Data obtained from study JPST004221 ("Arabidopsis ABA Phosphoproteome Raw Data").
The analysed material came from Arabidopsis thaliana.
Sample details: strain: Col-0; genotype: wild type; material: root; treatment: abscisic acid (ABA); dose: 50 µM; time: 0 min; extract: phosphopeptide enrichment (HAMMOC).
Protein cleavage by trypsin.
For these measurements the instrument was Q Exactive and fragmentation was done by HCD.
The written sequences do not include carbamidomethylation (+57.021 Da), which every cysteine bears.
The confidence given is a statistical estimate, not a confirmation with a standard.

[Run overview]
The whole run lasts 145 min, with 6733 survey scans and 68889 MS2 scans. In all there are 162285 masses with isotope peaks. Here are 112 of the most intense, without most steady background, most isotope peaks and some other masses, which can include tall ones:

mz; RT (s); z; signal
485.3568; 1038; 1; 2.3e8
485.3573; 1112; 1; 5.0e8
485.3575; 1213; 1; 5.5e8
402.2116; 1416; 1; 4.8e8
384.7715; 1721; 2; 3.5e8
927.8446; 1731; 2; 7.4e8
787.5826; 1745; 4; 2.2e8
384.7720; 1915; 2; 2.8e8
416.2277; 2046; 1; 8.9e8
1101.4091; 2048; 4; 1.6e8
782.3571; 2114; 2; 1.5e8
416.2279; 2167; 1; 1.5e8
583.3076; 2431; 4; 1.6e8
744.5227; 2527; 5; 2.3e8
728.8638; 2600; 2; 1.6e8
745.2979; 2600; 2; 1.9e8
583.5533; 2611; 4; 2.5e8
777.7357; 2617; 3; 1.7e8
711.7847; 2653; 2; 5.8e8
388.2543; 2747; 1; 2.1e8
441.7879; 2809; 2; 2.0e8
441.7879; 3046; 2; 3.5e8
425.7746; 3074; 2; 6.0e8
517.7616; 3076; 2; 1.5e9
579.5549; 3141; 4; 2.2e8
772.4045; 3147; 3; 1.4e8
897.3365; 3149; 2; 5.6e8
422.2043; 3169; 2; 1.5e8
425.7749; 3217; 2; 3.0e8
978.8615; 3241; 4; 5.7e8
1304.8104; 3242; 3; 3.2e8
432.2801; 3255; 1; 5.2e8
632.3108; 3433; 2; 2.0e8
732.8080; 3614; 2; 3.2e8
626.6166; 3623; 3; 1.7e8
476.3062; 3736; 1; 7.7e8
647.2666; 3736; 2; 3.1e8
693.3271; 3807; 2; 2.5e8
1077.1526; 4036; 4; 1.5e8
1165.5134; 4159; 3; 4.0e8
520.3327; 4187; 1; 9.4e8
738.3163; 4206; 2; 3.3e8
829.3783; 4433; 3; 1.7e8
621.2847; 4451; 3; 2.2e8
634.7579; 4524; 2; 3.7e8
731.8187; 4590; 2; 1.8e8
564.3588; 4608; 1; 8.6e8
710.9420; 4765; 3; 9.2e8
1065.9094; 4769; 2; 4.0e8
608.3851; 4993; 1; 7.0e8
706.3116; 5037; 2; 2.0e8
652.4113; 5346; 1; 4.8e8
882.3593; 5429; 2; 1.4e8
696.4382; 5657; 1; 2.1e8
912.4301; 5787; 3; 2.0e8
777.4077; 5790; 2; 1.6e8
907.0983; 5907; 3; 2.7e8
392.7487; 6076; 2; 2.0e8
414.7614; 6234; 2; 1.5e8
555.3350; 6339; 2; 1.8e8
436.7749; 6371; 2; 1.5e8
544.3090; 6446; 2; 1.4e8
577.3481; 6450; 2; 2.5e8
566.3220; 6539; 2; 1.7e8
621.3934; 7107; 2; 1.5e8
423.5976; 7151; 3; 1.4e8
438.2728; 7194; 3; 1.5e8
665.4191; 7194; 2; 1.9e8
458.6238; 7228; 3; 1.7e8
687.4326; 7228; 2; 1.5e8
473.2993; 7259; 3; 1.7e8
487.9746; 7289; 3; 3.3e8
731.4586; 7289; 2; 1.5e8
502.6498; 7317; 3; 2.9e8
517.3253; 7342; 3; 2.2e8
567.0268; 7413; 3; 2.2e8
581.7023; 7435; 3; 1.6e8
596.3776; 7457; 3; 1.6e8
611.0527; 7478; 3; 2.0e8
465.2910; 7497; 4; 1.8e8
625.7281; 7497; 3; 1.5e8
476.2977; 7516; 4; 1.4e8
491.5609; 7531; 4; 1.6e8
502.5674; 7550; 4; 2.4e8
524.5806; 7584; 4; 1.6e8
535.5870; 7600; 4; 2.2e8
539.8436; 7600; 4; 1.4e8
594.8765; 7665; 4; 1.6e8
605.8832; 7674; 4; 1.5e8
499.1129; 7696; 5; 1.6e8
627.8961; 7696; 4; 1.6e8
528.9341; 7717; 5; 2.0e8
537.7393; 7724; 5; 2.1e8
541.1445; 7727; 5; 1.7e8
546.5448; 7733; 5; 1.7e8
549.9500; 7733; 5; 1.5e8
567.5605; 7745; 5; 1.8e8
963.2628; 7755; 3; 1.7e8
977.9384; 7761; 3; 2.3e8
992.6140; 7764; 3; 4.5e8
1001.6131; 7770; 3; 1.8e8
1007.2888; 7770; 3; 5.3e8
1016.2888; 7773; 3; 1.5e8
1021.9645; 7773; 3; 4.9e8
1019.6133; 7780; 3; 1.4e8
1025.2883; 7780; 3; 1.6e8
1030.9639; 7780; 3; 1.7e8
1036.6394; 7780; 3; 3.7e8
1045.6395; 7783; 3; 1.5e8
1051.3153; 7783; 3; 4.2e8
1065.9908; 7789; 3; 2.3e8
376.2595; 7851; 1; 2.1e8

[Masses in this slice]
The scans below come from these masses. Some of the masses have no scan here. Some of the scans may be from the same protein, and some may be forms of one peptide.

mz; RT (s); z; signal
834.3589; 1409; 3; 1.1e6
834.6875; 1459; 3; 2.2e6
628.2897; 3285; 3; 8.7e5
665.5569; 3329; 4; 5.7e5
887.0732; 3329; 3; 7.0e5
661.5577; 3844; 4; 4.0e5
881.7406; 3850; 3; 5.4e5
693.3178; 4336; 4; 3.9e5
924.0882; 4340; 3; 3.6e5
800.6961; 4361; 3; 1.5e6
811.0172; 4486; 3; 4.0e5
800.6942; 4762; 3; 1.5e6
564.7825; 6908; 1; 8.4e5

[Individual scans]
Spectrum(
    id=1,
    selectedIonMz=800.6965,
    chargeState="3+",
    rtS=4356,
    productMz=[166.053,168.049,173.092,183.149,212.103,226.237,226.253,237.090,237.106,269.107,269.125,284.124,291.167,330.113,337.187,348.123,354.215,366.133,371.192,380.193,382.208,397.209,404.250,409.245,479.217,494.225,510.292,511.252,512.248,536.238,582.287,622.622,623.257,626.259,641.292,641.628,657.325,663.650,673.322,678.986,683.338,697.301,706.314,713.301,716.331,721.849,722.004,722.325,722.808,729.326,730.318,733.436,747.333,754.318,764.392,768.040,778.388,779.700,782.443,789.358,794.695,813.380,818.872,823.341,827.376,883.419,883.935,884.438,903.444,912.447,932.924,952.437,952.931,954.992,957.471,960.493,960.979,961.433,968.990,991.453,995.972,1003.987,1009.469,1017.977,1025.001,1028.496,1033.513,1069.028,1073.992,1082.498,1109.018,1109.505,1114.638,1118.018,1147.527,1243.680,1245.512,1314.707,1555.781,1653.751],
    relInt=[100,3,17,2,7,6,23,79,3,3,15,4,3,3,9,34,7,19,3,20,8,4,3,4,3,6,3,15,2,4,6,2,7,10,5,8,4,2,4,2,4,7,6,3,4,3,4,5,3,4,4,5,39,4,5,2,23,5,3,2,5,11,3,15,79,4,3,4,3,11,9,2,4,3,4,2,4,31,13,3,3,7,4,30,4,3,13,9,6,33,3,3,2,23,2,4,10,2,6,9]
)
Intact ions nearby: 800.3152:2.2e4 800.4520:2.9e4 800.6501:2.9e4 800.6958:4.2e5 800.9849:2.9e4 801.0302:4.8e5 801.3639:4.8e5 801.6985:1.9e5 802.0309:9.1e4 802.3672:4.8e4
Top hit: IEHMDAGS[Phospho]PARPTPIPNGIEAM[Oxidation]
Confidence in the match: 99%
Ions assigned:
mz,ion
166.053,y(1)
173.092,y(2)-CH4SO
212.103,internal PN
237.090,y(2)
269.107,internal HM
269.125,internal PNG
348.123,y(3)-H2O
366.133,y(3)
371.192,internal GIEA
380.193,b(3)
382.208,internal IPNG
409.245,internal PTPI
479.217,y(4)
511.252,internal PNGIE
536.238,y(5)
582.287,internal PNGIEA
623.257,b(11)++
626.259,b(5)
673.322,b(13)-H3PO4++
683.338,y(7)-CH4SO
697.301,b(6)
713.301,b(13)-H2O++
721.849,b(14)-H3PO4++
729.326,y(7)-H2O
747.333,y(7)
754.318,b(7)
768.040,precursor-H3PO4+++
778.388,b(15)-H3PO4++
794.695,precursor-H2O+++
823.341,b(8)-H3PO4
827.376,b(15)++
883.935,b(17)-H3PO4++
884.438,b(17)-H3PO4++ isotope
912.447,b(18)-H3PO4++
932.924,b(17)++
952.437,b(18)-H2O++
952.931,b(18)-NH3++
957.471,y(9)
961.433,b(18)++
968.990,b(19)-H3PO4++
1009.469,b(19)-NH3++
1017.977,b(19)++
1033.513,b(20)-H3PO4++
1069.028,b(21)-H3PO4++
1073.992,b(20)-NH3++
1082.498,b(20)++
1109.018,b(21)-H2O++
1109.505,b(21)-NH3++
1118.018,b(21)++
1147.527,b(11)-H3PO4
1245.512,b(11)
1555.781,b(15)-H3PO4
1653.751,b(15)

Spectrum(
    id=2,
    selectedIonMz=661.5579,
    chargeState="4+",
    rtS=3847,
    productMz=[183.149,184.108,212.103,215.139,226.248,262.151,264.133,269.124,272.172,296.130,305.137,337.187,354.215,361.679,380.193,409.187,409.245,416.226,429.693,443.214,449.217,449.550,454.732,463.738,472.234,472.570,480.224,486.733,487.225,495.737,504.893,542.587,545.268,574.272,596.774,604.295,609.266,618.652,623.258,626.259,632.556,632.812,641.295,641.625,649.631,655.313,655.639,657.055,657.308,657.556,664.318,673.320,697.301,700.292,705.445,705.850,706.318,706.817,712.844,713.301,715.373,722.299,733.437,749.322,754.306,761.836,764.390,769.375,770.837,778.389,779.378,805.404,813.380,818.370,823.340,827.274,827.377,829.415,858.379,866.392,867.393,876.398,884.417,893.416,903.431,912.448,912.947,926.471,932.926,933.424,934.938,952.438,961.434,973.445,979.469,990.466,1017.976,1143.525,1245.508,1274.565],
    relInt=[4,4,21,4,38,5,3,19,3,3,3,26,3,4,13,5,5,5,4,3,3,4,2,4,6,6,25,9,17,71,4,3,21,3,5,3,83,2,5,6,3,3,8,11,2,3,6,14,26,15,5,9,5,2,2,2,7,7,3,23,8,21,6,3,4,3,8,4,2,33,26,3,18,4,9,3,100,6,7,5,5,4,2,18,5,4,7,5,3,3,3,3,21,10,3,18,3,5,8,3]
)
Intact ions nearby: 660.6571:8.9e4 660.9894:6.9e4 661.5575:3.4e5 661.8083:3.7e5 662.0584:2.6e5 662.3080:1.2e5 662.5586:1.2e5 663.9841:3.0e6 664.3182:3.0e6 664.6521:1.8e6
Relative to scan 1, the neutral mass is about 243.13 Da heavier. Shared peaks include that scan's b(5), b(6), b(11), b(11)++, b(15)++, b(17)++, b(18)++ and b(19)++. Moved by the same mass: scan 1's y(1) to 409.187 (y(3) here), y(2) to 480.224 (y(4) here), y(3) to 609.266 (y(5) here), y(5) to 779.378 (y(7) here), y(7) to 990.466 (y(9) here).
Top hit: IEHMDAGS[Phospho]PARPTPIPNGIEAM[Oxidation]SR
Confidence in the match: 99%
Ions assigned:
mz,ion
184.108,internal PN-CO
212.103,internal PN
215.139,a(2)
262.151,y(2)
269.124,internal PNG
296.130,y(5)-H2O++
305.137,y(5)++
361.679,y(6)++
380.193,b(3)
409.187,y(3)
409.245,internal PTPI
416.226,y(4)-CH4SO
463.738,y(9)-CH4SO++
480.224,y(4)
486.733,y(9)-H2O++
487.225,y(9)-NH3++
495.737,y(9)++
545.268,y(5)-CH4SO
574.272,b(11)-H3PO4++
609.266,y(5)
623.258,b(11)++
626.259,b(5)
641.295,b(18)+++
641.625,b(18)+++ isotope
657.055,precursor-H2O++++
657.308,precursor-H2O++++ isotope
657.556,precursor-H2O++++ 2nd isotope
673.320,y(19)+++
697.301,b(6)
713.301,b(13)-H2O++
715.373,y(7)-CH4SO
761.836,b(14)-H2O++
770.837,b(14)++
778.389,b(15)-H3PO4++
779.378,y(7)
818.370,b(15)-H2O++
823.340,b(8)-H3PO4
827.377,b(15)++
829.415,y(8)-CH4SO
867.393,b(16)-NH3++
893.416,y(8)
912.448,b(18)-H3PO4++
912.947,b(18)-H3PO4++ isotope
926.471,y(9)-CH4SO
932.926,b(17)++
933.424,b(17)++ isotope
952.438,b(18)-H2O++
961.434,b(18)++
973.445,y(9)-NH3
990.466,y(9)
1017.976,b(19)++
1245.508,b(11)

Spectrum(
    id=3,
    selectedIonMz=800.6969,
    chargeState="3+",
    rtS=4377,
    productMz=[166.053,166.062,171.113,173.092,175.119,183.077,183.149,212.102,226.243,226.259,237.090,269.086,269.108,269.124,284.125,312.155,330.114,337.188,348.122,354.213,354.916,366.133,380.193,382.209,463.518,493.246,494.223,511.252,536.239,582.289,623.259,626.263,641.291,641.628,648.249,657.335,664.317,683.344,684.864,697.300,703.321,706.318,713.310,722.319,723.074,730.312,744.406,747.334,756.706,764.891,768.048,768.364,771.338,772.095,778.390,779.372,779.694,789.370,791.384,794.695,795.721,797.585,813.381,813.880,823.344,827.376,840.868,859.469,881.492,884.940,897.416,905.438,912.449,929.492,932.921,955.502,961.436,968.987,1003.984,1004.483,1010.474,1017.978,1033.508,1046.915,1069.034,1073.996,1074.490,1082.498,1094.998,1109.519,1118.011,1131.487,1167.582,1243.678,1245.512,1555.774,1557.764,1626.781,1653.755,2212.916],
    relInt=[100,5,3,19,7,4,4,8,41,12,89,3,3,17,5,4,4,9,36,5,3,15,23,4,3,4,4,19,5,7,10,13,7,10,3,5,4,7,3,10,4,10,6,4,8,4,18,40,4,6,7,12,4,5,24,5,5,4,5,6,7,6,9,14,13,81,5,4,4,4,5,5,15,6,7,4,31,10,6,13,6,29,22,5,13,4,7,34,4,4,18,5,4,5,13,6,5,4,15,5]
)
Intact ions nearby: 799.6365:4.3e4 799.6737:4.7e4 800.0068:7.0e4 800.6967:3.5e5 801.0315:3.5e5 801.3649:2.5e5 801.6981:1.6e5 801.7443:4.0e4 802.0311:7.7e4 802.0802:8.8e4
Same precursor as scan 1 and at about the same time. Recurring here: scan 1's b(19)++, b(20)++, b(21)++, y(1), y(2), y(3), y(5) and y(7).
Top hit: IEHMDAGS[Phospho]PARPTPIPNGIEAM[Oxidation]
Confidence in the match: 99%
Ions assigned:
mz,ion
166.053,y(1)
171.113,internal GI
173.092,y(2)-CH4SO
212.102,internal PN
237.090,y(2)
269.108,internal HM
269.124,internal PNG
348.122,y(3)-H2O
366.133,y(3)
380.193,b(3)
382.209,internal IPNG
511.252,internal PNGIE
536.239,y(5)
582.289,internal PNGIEA
623.259,b(11)++
626.263,b(5)
683.344,y(13)-NH3++
697.300,b(6)
730.312,y(7)-NH3
747.334,y(7)
778.390,b(15)-H3PO4++
794.695,precursor-H2O+++
823.344,b(8)-H3PO4
827.376,b(15)++
912.449,b(18)-H3PO4++
932.921,b(17)++
961.436,b(18)++
968.987,b(19)-H3PO4++
1017.978,b(19)++
1033.508,b(20)-H3PO4++
1069.034,b(21)-H3PO4++
1082.498,b(20)++
1118.011,b(21)++
1245.512,b(11)
1555.774,b(15)-H3PO4
1653.755,b(15)

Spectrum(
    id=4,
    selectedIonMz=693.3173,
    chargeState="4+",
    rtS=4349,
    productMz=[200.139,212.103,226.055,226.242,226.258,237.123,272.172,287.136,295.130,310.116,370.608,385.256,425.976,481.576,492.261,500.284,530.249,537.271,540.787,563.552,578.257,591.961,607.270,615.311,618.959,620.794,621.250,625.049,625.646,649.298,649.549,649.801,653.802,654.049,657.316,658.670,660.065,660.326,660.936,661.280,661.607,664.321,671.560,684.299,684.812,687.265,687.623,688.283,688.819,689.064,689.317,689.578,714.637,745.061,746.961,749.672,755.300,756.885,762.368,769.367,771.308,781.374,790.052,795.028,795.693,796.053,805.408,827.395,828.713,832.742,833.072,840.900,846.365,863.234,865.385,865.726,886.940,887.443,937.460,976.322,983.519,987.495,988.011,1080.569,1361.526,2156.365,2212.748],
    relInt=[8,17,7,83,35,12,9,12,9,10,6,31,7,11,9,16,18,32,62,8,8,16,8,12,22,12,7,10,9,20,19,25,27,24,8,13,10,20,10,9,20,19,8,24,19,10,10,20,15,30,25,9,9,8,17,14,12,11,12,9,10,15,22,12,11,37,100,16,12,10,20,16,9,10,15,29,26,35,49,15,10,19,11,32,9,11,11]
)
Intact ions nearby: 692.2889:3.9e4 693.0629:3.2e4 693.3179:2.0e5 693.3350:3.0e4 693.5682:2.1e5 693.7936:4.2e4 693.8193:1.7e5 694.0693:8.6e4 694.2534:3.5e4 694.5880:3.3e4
Top hit: SAQTS[Phospho]NEVTYPAHSHPPASLDDLPR
Confidence in the match: 65%
Could also be: SAQT[Phospho]SNEVTYPAHSHPPASLDDLPR - 30%
Positional isomers that this scan does not fully resolve.
Ions assigned, taking the likeliest candidate:
mz,ion
272.172,y(2)
287.136,b(3)
385.256,y(3)
492.261,y(9)++
500.284,y(4)
530.249,internal PAHSH
537.271,y(15)+++
540.787,y(10)++
615.311,y(5)
653.802,y(23)++++
654.049,y(23)++++ isotope
671.560,y(24)++++
684.812,b(13)-H3PO4++
688.819,precursor-H2O++++
689.064,precursor-NH3++++
689.317,precursor-NH3++++ isotope
756.885,y(14)++
795.028,y(21)+++
805.408,y(15)++
828.713,y(22)+++
886.940,y(16)++
887.443,y(16)++ isotope
937.460,y(17)++
983.519,y(9)
1080.569,y(10)

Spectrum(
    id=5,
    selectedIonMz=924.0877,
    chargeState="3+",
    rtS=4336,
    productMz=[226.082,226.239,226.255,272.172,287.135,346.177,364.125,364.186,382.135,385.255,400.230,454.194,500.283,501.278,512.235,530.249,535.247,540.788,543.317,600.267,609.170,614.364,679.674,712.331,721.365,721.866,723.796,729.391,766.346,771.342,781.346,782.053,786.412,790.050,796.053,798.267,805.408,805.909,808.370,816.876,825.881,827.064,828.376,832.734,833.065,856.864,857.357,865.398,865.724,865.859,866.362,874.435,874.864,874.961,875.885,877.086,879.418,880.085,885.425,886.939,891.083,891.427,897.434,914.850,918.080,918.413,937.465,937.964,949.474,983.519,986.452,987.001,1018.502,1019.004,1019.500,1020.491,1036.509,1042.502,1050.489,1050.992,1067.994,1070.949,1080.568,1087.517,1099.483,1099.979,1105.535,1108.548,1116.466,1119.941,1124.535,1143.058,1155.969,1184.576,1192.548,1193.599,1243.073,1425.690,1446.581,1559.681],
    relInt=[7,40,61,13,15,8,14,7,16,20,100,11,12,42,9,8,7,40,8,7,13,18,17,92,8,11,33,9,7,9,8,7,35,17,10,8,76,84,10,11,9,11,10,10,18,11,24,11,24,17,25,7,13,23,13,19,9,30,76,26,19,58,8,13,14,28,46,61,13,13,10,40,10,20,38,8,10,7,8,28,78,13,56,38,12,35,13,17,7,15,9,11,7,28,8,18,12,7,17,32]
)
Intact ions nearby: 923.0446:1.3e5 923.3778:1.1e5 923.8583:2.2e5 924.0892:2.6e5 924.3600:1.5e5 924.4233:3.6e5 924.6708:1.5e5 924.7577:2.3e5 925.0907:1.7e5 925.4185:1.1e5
Top hit: SAQTS[Phospho]NEVTYPAHSHPPASLDDLPR
Confidence in the match: 70%
Could also be: SAQT[Phospho]SNEVTYPAHSHPPASLDDLPR - 20%
Positional isomers that this scan does not fully resolve.
Ions assigned, taking the likeliest candidate:
mz,ion
272.172,y(2)
287.135,b(3)
346.177,internal VTY-H2O
364.186,internal VTY
385.255,y(3)
500.283,y(4)
530.249,internal PAHSH
540.788,y(10)++
721.365,y(13)++
721.866,y(13)++ isotope
798.267,b(7)
805.408,y(15)++
805.909,y(15)++ isotope
886.939,y(16)++
891.427,precursor-H3PO4+++
918.080,precursor-H2O+++
918.413,precursor-NH3+++
937.465,y(17)++
937.964,y(17)++ isotope
983.519,y(9)
987.001,y(18)++
1080.568,y(10)
1108.548,y(20)++
1143.058,y(21)-H3PO4++

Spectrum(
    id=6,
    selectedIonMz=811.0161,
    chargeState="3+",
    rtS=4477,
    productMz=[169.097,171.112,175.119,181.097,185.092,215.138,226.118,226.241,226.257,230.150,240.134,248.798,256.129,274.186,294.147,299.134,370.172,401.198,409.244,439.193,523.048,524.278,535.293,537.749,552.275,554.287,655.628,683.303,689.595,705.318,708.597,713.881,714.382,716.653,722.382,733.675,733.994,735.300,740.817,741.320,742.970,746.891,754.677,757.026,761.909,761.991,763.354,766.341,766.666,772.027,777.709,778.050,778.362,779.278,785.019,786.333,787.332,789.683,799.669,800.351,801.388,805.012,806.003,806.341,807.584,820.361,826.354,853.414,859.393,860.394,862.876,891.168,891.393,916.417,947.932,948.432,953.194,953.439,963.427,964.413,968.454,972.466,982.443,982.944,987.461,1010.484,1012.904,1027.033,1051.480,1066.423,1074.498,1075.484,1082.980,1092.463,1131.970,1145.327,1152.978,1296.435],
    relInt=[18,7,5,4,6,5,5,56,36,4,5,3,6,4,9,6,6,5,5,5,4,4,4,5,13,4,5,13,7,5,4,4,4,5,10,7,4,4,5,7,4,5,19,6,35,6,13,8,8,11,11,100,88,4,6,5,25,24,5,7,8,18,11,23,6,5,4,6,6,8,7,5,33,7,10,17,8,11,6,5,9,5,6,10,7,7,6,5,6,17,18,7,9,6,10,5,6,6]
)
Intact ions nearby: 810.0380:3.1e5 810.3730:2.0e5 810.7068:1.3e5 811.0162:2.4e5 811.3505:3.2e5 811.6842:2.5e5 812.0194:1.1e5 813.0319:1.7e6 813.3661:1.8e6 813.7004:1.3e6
Top hit: APSNS[Phospho]LGLMDYQSADHEQLM[Oxidation]K
Confidence in the match: 99%
Ions assigned:
mz,ion
169.097,b(2)
230.150,y(2)-CH4SO
256.129,b(3)
294.147,y(2)
299.134,internal PSN
370.172,b(4)
401.198,y(6)++
439.193,b(5)-H3PO4
535.293,y(4)
537.749,y(9)++
552.275,b(6)-H3PO4
683.303,y(11)++
722.382,b(8)-H3PO4
740.817,y(12)++
741.320,y(12)++ isotope
778.362,precursor-H3PO4+++
787.332,y(20)+++
789.683,precursor-CH4SO+++
801.388,y(6)
805.012,precursor-H2O+++
806.341,y(13)++
820.361,b(8)
853.414,b(9)-H3PO4
859.393,y(15)-CH4SO++
862.876,y(14)++
891.393,y(15)++
916.417,y(7)
947.932,y(16)++
948.432,y(16)++ isotope
968.454,b(10)-H3PO4
982.443,y(17)-H3PO4++
982.944,y(17)-H3PO4++ isotope
987.461,y(8)
1010.484,y(9)-CH4SO
1012.904,b(18)++
1066.423,b(10)
1074.498,y(9)
1082.980,y(19)-H3PO4++
1131.970,y(19)++

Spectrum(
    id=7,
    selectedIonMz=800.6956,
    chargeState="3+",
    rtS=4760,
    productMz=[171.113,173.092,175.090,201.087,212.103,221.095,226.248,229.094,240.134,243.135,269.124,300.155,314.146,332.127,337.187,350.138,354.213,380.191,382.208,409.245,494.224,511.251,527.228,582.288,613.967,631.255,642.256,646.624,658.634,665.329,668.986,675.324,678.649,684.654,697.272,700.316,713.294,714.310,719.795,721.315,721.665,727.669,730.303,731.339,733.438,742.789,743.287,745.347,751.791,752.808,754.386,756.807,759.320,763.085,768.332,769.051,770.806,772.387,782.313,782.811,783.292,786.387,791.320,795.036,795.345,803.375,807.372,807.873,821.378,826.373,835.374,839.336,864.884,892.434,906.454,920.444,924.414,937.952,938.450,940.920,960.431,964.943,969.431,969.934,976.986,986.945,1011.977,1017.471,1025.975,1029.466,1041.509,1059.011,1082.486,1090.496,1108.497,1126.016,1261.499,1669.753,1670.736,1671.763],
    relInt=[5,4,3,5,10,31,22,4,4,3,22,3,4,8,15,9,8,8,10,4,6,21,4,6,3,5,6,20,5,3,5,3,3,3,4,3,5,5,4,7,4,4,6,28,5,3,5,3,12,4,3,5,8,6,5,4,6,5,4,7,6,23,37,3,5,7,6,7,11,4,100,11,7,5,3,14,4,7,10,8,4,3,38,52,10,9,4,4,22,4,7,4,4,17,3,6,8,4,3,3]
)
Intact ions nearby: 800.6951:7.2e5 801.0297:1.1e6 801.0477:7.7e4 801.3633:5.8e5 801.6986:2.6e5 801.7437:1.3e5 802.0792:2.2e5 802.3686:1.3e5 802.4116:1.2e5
Top hit: IEHM[Oxidation]DAGS[Phospho]PARPTPIPNGIEAM
Confidence in the match: 98%
Ions assigned:
mz,ion
171.113,internal GI
173.092,internal EA-CO
201.087,internal EA
212.103,internal PN
221.095,y(2)
243.135,b(2)
269.124,internal PNG
300.155,internal GIE
332.127,y(3)-H2O
350.138,y(3)
380.191,b(3)
382.208,internal IPNG
409.245,internal PTPI
511.251,internal PNGIE
527.228,b(4)
582.288,internal PNGIEA
631.255,b(11)++
642.256,b(5)
713.294,b(6)
714.310,y(7)-NH3
730.303,b(13)++
731.339,y(7)
786.387,b(15)-H3PO4++
807.372,y(15)-NH3++
807.873,y(15)-NH3++ isotope
826.373,b(15)-H2O++
835.374,b(15)++
839.336,b(8)-H3PO4
920.444,b(18)-H3PO4++
940.920,b(17)++
960.431,b(18)-H2O++
969.431,b(18)++
969.934,b(18)++ isotope
976.986,b(19)-H3PO4++
1017.471,b(19)-NH3++
1025.975,b(19)++
1041.509,b(20)-H3PO4++
1090.496,b(20)++
1126.016,b(21)++
1261.499,b(11)
1669.753,b(15)

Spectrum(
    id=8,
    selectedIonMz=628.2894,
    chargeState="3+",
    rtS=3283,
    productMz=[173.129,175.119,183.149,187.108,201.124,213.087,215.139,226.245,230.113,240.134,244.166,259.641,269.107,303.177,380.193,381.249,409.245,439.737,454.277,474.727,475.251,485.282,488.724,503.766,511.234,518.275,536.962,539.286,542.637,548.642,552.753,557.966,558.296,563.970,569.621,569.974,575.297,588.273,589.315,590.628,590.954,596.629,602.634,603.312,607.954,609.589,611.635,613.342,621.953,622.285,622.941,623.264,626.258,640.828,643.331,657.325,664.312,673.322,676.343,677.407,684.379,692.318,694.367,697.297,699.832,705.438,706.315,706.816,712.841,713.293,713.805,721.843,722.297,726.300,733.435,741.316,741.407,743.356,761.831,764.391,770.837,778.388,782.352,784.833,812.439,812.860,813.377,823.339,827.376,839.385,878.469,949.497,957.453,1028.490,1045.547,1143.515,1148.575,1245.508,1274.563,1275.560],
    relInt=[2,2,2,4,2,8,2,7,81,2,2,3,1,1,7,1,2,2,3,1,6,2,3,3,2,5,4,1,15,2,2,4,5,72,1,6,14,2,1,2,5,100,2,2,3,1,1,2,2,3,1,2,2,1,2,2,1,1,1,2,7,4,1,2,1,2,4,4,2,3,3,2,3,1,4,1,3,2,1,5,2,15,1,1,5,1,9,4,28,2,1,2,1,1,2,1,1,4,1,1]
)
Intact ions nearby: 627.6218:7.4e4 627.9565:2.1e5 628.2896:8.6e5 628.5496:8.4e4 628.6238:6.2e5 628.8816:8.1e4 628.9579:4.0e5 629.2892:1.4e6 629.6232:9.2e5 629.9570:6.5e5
Compared with scan 1, the neutral mass is about 517.22 Da lighter. Shared peaks include that scan's b(3), b(5), b(6), b(11) and b(15)++. Shifted by that mass: scan 1's y(7) to 230.113 (y(2) here).
Top hit: IEHMDAGS[Phospho]PARPTPIPN
Confidence in the match: 95%
Ions assigned:
mz,ion
213.087,y(2)-NH3
215.139,a(2)
230.113,y(2)
380.193,b(3)
409.245,internal PTPI
511.234,b(4)
622.285,precursor-H2O+++
626.258,b(5)
673.322,b(13)-H3PO4++
697.297,b(6)
721.843,b(14)-H3PO4++
761.831,b(14)-H2O++
770.837,b(14)++
778.388,b(15)-H3PO4++
823.339,b(8)-H3PO4
827.376,b(15)++
1245.508,b(11)

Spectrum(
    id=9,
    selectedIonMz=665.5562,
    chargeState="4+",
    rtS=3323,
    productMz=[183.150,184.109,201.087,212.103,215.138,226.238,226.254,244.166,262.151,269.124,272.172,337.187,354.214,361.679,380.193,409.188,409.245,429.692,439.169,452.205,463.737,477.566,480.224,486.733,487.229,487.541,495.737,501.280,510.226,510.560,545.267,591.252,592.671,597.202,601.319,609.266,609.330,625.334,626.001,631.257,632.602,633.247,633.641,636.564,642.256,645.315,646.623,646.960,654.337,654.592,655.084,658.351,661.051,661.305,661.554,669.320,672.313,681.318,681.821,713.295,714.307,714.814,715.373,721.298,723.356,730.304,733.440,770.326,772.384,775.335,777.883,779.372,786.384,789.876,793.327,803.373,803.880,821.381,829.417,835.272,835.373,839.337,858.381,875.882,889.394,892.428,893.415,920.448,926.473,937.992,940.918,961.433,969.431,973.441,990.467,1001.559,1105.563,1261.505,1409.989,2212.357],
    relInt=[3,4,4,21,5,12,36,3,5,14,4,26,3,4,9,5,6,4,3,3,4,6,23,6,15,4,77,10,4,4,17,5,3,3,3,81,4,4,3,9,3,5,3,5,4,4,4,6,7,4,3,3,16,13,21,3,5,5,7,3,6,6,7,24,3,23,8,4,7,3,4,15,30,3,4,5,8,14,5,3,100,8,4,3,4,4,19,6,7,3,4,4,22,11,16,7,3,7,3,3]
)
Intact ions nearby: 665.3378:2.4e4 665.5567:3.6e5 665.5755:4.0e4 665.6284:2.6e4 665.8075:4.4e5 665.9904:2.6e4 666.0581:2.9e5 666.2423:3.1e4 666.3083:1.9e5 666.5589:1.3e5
Against scan 2, this peptide measures about 15.99 Da heavier. The peaks in common include scan 2's y(3), y(4), y(5), y(6)++, y(7), y(8), y(9) and y(9)++. Shifted by that mass, divided by the ion's charge: that scan's b(5) to 642.256, b(6) to 713.295, b(11) to 1261.505, b(11)++ to 631.257, b(15)++ to 835.373.
Top hit: IEHM[Oxidation]DAGS[Phospho]PARPTPIPNGIEAM[Oxidation]SR
Confidence in the match: 98%
Ions assigned:
mz,ion
184.109,internal PN-CO
201.087,internal EA
212.103,internal PN
215.138,a(2)
262.151,y(2)
269.124,internal PNG
361.679,y(6)++
380.193,b(3)
409.188,y(3)
409.245,internal PTPI
463.737,y(9)-CH4SO++
480.224,y(4)
486.733,y(9)-H2O++
487.229,y(9)-NH3++
495.737,y(9)++
545.267,y(5)-CH4SO
591.252,y(5)-H2O
609.266,y(5)
631.257,b(11)++
642.256,b(5)
646.623,b(18)+++
646.960,b(18)+++ isotope
658.351,y(6)-CH4SO
661.051,precursor-H2O++++
661.305,precursor-NH3++++
661.554,precursor-NH3++++ isotope
681.318,b(13)-H3PO4++
681.821,b(13)-H3PO4++ isotope
713.295,b(6)
715.373,y(7)-CH4SO
721.298,b(13)-H2O++
730.304,b(13)++
779.372,y(7)
786.384,b(15)-H3PO4++
829.417,y(8)-CH4SO
835.373,b(15)++
839.337,b(8)-H3PO4
893.415,y(8)
920.448,b(18)-H3PO4++
926.473,y(9)-CH4SO
940.918,b(17)++
969.431,b(18)++
973.441,y(9)-NH3
990.467,y(9)
1261.505,b(11)

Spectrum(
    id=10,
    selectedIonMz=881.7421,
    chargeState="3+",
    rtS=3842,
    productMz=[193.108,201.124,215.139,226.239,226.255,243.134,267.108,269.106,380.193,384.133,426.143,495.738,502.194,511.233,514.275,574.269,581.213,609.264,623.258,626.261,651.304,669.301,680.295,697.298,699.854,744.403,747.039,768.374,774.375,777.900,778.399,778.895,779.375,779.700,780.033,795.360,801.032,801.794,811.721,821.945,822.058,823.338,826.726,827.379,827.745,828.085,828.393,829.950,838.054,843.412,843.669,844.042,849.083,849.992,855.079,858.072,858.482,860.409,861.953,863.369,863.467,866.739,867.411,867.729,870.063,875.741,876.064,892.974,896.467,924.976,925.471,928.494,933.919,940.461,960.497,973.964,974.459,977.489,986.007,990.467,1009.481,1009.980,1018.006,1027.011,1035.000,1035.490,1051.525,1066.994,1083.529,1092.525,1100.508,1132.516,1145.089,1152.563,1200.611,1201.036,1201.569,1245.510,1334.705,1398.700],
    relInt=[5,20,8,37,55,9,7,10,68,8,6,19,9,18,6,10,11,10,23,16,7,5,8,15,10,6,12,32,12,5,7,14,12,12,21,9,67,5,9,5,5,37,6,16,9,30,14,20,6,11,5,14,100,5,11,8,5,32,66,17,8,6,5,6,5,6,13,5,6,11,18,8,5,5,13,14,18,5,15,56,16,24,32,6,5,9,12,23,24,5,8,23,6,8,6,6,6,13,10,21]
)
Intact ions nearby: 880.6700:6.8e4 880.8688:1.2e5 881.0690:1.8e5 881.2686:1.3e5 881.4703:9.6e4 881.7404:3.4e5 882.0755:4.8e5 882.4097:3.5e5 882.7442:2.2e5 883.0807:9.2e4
Same neutral mass as scan 2, in a different charge state and at about the same time. Shared peaks include that scan's b(6), b(11), b(11)++, b(15)++, y(5), y(7), y(9) and y(9)++.
Top hit: IEHMDAGS[Phospho]PARPTPIPNGIEAM[Oxidation]SR
Confidence in the match: 99%
Ions assigned:
mz,ion
215.139,a(2)
243.134,b(2)
267.108,internal EH
269.106,internal HM
380.193,b(3)
384.133,internal HMD
495.738,y(9)++
511.233,b(4)
574.269,b(11)-H3PO4++
609.264,y(5)
623.258,b(11)++
626.261,b(5)
669.301,a(6)
697.298,b(6)
699.854,y(13)++
777.900,y(14)++
778.399,y(14)++ isotope
779.375,y(7)
801.032,y(22)+++
823.338,b(8)-H3PO4
827.379,b(15)++
829.950,y(16)-CH4SO++
844.042,y(23)+++
849.083,precursor-H3PO4+++
860.409,precursor-CH4SO+++
861.953,y(16)++
875.741,precursor-H2O+++
876.064,precursor-NH3+++
896.467,y(17)-H3PO4++
924.976,y(18)-H3PO4++
925.471,y(18)-H3PO4++ isotope
960.497,y(19)-H3PO4++
973.964,y(18)++
974.459,y(18)++ isotope
990.467,y(9)
1009.481,y(19)++
1009.980,y(19)++ isotope
1018.006,y(20)-H3PO4++
1035.000,y(20)-CH4SO++
1066.994,y(20)++
1083.529,y(21)-H3PO4++
1100.508,y(21)-CH4SO++
1132.516,y(21)++
1200.611,y(11)
1201.036,y(22)++
1245.510,b(11)
1334.705,y(13)-CH4SO
1398.700,y(13)

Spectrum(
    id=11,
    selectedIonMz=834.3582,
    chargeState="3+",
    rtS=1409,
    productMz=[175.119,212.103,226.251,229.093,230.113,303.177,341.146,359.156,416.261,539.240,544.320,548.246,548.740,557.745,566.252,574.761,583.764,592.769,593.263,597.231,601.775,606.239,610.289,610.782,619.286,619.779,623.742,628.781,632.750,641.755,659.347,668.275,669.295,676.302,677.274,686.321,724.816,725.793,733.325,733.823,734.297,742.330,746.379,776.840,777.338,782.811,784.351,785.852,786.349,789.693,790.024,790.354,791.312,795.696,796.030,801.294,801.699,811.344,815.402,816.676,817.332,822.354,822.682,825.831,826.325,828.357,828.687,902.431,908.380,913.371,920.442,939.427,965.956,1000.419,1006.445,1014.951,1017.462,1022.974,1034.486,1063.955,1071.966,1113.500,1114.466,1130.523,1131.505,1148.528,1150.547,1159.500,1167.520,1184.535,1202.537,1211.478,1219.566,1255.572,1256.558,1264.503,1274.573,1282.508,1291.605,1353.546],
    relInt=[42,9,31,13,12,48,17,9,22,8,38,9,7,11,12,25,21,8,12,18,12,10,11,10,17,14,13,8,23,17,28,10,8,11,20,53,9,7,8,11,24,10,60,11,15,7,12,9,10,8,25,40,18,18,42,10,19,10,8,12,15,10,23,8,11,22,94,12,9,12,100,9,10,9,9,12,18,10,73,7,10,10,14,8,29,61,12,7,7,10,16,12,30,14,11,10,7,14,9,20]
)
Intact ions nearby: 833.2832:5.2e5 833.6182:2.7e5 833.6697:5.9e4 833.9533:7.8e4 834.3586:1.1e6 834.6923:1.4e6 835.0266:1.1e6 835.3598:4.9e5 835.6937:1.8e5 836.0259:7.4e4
Top hit: AGTENGRPSS[Phospho]SSAANNSSSDQIQR
Confidence in the match: 40%
Could also be: AGTENGRPS[Phospho]SSSAANNSSSDQIQR - 35%; AGTENGRPSSS[Phospho]SAANNSSSDQIQR - 20%
Positional isomers that this scan does not fully resolve.
Ions assigned, taking the likeliest candidate:
mz,ion
175.119,y(1)
212.103,b(3)-H2O
229.093,internal NN
230.113,b(3)
303.177,y(2)
341.146,b(4)-H2O
359.156,b(4)
416.261,y(3)
544.320,y(4)
566.252,y(10)-NH3++
592.769,b(13)-H3PO4++
597.231,b(12)-H2O++
601.775,y(11)-NH3++
606.239,b(12)++
610.289,y(11)++
632.750,b(13)-H2O++
641.755,b(13)++
659.347,y(5)
668.275,b(14)-H2O++
669.295,b(7)-NH3
677.274,b(14)++
686.321,b(7)
734.297,b(15)++
742.330,b(16)-H3PO4++
746.379,y(6)
782.811,b(16)-NH3++
785.852,b(17)-H3PO4++
786.349,b(17)-H3PO4++ isotope
791.312,b(16)++
801.699,precursor-H3PO4+++
815.402,y(7)-H2O
825.831,b(17)-H2O++
826.325,b(17)-NH3++
828.357,precursor-H2O+++
828.687,precursor-NH3+++
902.431,y(8)-H2O
908.380,y(17)++
920.442,y(8)
939.427,b(10)-H3PO4
965.956,y(19)-H3PO4++
1017.462,y(9)-NH3
1022.974,y(20)-H3PO4++
1034.486,y(9)
1071.966,y(20)++
1113.500,b(12)-H3PO4
1130.523,y(10)-H2O
1131.505,y(10)-NH3
1148.528,y(10)
1184.535,b(13)-H3PO4
1202.537,y(11)-NH3
1211.478,b(12)
1219.566,y(11)
1255.572,b(14)-H3PO4
1264.503,b(13)-H2O
1282.508,b(13)
1353.546,b(14)

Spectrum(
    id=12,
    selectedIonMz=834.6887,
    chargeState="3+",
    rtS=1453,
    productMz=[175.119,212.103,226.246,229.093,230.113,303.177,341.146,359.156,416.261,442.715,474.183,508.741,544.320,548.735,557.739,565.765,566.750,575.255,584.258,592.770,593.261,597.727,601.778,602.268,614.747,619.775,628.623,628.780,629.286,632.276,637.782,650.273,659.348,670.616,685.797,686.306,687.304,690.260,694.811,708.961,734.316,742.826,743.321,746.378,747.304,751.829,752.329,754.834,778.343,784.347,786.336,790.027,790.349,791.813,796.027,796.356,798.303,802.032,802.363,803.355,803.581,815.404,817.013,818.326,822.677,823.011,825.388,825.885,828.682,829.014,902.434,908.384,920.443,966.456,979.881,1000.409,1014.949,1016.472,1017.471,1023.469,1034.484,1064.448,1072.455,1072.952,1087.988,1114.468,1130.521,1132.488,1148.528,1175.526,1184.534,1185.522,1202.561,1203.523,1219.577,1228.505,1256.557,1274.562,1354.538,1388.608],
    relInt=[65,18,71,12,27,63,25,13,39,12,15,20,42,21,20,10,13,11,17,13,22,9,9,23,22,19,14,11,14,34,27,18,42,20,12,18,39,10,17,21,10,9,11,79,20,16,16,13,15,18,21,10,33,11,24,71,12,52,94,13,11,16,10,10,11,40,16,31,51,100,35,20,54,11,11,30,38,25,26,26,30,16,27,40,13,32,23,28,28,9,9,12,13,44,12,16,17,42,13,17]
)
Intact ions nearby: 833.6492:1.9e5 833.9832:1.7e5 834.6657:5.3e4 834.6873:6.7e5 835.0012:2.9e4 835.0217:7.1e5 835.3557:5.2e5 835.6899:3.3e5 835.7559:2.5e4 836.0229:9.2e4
Top hit: AGTEN[Deamidated]GRPSSSSAANNS[Phospho]SSDQIQR
Confidence in the match: 90%
Ions assigned:
mz,ion
175.119,y(1)
212.103,b(3)-H2O
229.093,internal NN
230.113,b(3)
303.177,y(2)
341.146,b(4)-H2O
359.156,b(4)
416.261,y(3)
474.183,b(5)
508.741,y(9)-H3PO4++
544.320,y(4)
548.735,y(9)-H2O++
557.739,y(9)++
565.765,y(10)-H3PO4++
566.750,b(12)++
593.261,b(13)-H2O++
602.268,b(13)++
614.747,y(10)++
628.780,b(14)-H2O++
629.286,b(14)-H2O++ isotope
637.782,b(14)++
650.273,y(11)++
659.348,y(5)
685.797,y(12)++
687.304,b(7)
694.811,b(15)++
742.826,b(16)-H2O++
743.321,b(16)-NH3++
746.378,y(6)
751.829,b(16)++
752.329,b(16)++ isotope
784.347,b(8)
786.336,b(17)-H3PO4++
802.032,precursor-H3PO4+++
802.363,precursor-H3PO4+++ isotope
815.404,y(7)-H2O
828.682,precursor-H2O+++
829.014,precursor-NH3+++
902.434,y(8)-H3PO4
908.384,y(17)++
979.881,b(20)++
1000.409,y(8)
1014.949,y(19)++
1016.472,y(9)-H3PO4
1017.471,y(9)-H3PO4 isotope
1023.469,y(20)-H3PO4++
1072.455,y(20)++
1072.952,y(20)++ isotope
1087.988,y(21)-H3PO4++
1114.468,y(9)
1130.521,y(10)-H3PO4
1132.488,b(12)
1175.526,a(13)
1185.522,b(13)-H2O
1203.523,b(13)
1228.505,y(10)
1256.557,b(14)-H2O
1274.562,b(14)
1388.608,b(15)

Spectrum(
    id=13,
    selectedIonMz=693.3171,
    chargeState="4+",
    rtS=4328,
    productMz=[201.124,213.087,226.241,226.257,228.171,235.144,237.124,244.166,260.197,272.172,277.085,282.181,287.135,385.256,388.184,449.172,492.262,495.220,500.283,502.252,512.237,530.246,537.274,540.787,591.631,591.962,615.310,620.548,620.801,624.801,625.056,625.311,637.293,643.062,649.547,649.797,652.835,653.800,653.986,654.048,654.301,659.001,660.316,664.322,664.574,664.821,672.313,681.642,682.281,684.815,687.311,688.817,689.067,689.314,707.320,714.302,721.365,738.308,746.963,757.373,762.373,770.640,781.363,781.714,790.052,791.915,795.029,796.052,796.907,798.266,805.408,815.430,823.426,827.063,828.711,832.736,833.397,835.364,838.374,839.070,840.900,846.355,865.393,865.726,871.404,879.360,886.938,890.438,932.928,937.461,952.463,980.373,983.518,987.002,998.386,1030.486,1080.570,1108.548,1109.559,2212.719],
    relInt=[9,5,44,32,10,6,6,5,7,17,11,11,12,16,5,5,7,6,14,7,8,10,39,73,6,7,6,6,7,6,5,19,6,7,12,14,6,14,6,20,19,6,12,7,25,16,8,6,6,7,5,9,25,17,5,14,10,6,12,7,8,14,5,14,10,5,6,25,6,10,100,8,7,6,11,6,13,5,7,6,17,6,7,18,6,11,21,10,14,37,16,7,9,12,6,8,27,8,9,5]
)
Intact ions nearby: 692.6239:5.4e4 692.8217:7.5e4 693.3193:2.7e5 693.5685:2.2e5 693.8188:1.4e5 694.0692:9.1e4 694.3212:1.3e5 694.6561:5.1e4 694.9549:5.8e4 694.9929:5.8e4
Top hit: SAQTS[Phospho]NEVTYPAHSHPPASLDDLPR
Confidence in the match: 95%
Ions assigned:
mz,ion
201.124,internal VT
272.172,y(2)
287.135,b(3)
385.256,y(3)
388.184,b(4)
492.262,y(9)++
500.283,y(4)
530.246,internal PAHSH
537.274,y(15)+++
540.787,y(10)++
591.631,y(16)+++
591.962,y(16)+++ isotope
615.310,y(5)
625.311,y(17)+++
652.835,y(12)++
653.800,y(23)++++
654.048,y(23)++++ isotope
654.301,y(23)++++ 2nd isotope
684.815,b(13)-H3PO4++
688.817,precursor-H2O++++
689.067,precursor-NH3++++
689.314,precursor-NH3++++ isotope
721.365,y(13)++
795.029,y(21)+++
798.266,b(7)
805.408,y(15)++
815.430,y(7)
828.711,y(22)+++
871.404,y(23)+++
886.938,y(16)++
937.461,y(17)++
980.373,b(9)-H2O
983.518,y(9)
987.002,y(18)++
998.386,b(9)
1080.570,y(10)
1108.548,y(20)++

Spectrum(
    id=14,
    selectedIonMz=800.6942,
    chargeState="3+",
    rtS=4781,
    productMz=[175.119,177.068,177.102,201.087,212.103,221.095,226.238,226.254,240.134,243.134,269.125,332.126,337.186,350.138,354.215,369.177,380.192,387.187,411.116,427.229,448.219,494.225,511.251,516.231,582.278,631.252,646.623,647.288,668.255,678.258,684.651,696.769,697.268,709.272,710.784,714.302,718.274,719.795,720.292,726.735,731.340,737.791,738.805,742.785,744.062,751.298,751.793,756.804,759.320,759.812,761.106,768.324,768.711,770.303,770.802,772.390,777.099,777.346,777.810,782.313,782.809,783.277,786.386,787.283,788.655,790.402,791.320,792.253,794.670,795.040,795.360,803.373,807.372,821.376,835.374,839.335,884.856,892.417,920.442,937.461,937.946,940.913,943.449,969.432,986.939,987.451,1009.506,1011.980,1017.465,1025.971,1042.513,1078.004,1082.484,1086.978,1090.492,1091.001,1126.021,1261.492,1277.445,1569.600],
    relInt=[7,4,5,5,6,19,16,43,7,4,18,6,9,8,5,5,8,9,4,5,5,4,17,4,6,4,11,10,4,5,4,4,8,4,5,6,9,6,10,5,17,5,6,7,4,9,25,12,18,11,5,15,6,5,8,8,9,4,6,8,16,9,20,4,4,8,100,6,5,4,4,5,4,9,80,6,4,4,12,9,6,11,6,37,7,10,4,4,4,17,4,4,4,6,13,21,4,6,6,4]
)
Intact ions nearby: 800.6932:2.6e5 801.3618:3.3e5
Same precursor as scan 7 and at about the same time. Shared peaks include scan 7's b(17)++, b(18)++, b(19)++, b(20)++, b(21)++, y(2), y(3) and y(7).
Top hit: IEHM[Oxidation]DAGS[Phospho]PARPTPIPNGIEAM
Confidence in the match: 98%
Ions assigned:
mz,ion
221.095,y(2)
243.134,b(2)
269.125,internal PNG
332.126,y(3)-H2O
350.138,y(3)
380.192,b(3)
511.251,internal PNGIE
631.252,b(11)++
714.302,y(7)-NH3
731.340,y(7)
770.303,b(7)
786.386,b(15)-H3PO4++
807.372,y(15)-NH3++
835.374,b(15)++
839.335,b(8)-H3PO4
920.442,b(18)-H3PO4++
940.913,b(17)++
969.432,b(18)++
1017.465,b(19)-NH3++
1025.971,b(19)++
1042.513,y(10)
1090.492,b(20)++
1091.001,b(20)++ isotope
1126.021,b(21)++
1261.492,b(11)

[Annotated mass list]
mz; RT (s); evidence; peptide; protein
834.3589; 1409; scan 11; AGTENGRPSS[Phospho]SSAANNSSSDQIQR (site uncertain); TPR2
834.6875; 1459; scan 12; AGTEN[Deamidated]GRPSSSSAANNS[Phospho]SSDQIQR; TPR2
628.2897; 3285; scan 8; IEHMDAGS[Phospho]PARPTPIPN; TPR2
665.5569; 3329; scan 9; IEHM[Oxidation]DAGS[Phospho]PARPTPIPNGIEAM[Oxidation]SR; TPR2
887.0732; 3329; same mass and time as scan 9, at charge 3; IEHM[Oxidation]DAGS[Phospho]PARPTPIPNGIEAM[Oxidation]SR; TPR2
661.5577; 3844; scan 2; IEHMDAGS[Phospho]PARPTPIPNGIEAM[Oxidation]SR; TPR2
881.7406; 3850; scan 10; IEHMDAGS[Phospho]PARPTPIPNGIEAM[Oxidation]SR; TPR2
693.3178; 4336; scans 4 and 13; SAQTS[Phospho]NEVTYPAHSHPPASLDDLPR; TPR2
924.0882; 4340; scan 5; SAQTS[Phospho]NEVTYPAHSHPPASLDDLPR (site uncertain); TPR2
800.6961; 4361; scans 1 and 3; IEHMDAGS[Phospho]PARPTPIPNGIEAM[Oxidation]; TPR2
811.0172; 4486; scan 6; APSNS[Phospho]LGLMDYQSADHEQLM[Oxidation]K; TPR2
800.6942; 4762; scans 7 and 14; IEHM[Oxidation]DAGS[Phospho]PARPTPIPNGIEAM; TPR2
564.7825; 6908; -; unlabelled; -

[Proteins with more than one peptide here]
- Scans 1, 2, 3, 4, 5, 6, 7, 8, 9, 10, 11, 12, 13 and 14: 6 peptides of Topless-related protein 2 (TPR2, Q9LRZ0). These scans cover residues 290-310, 314-338, 702-725 and 1108-1131 of its 1131 residues.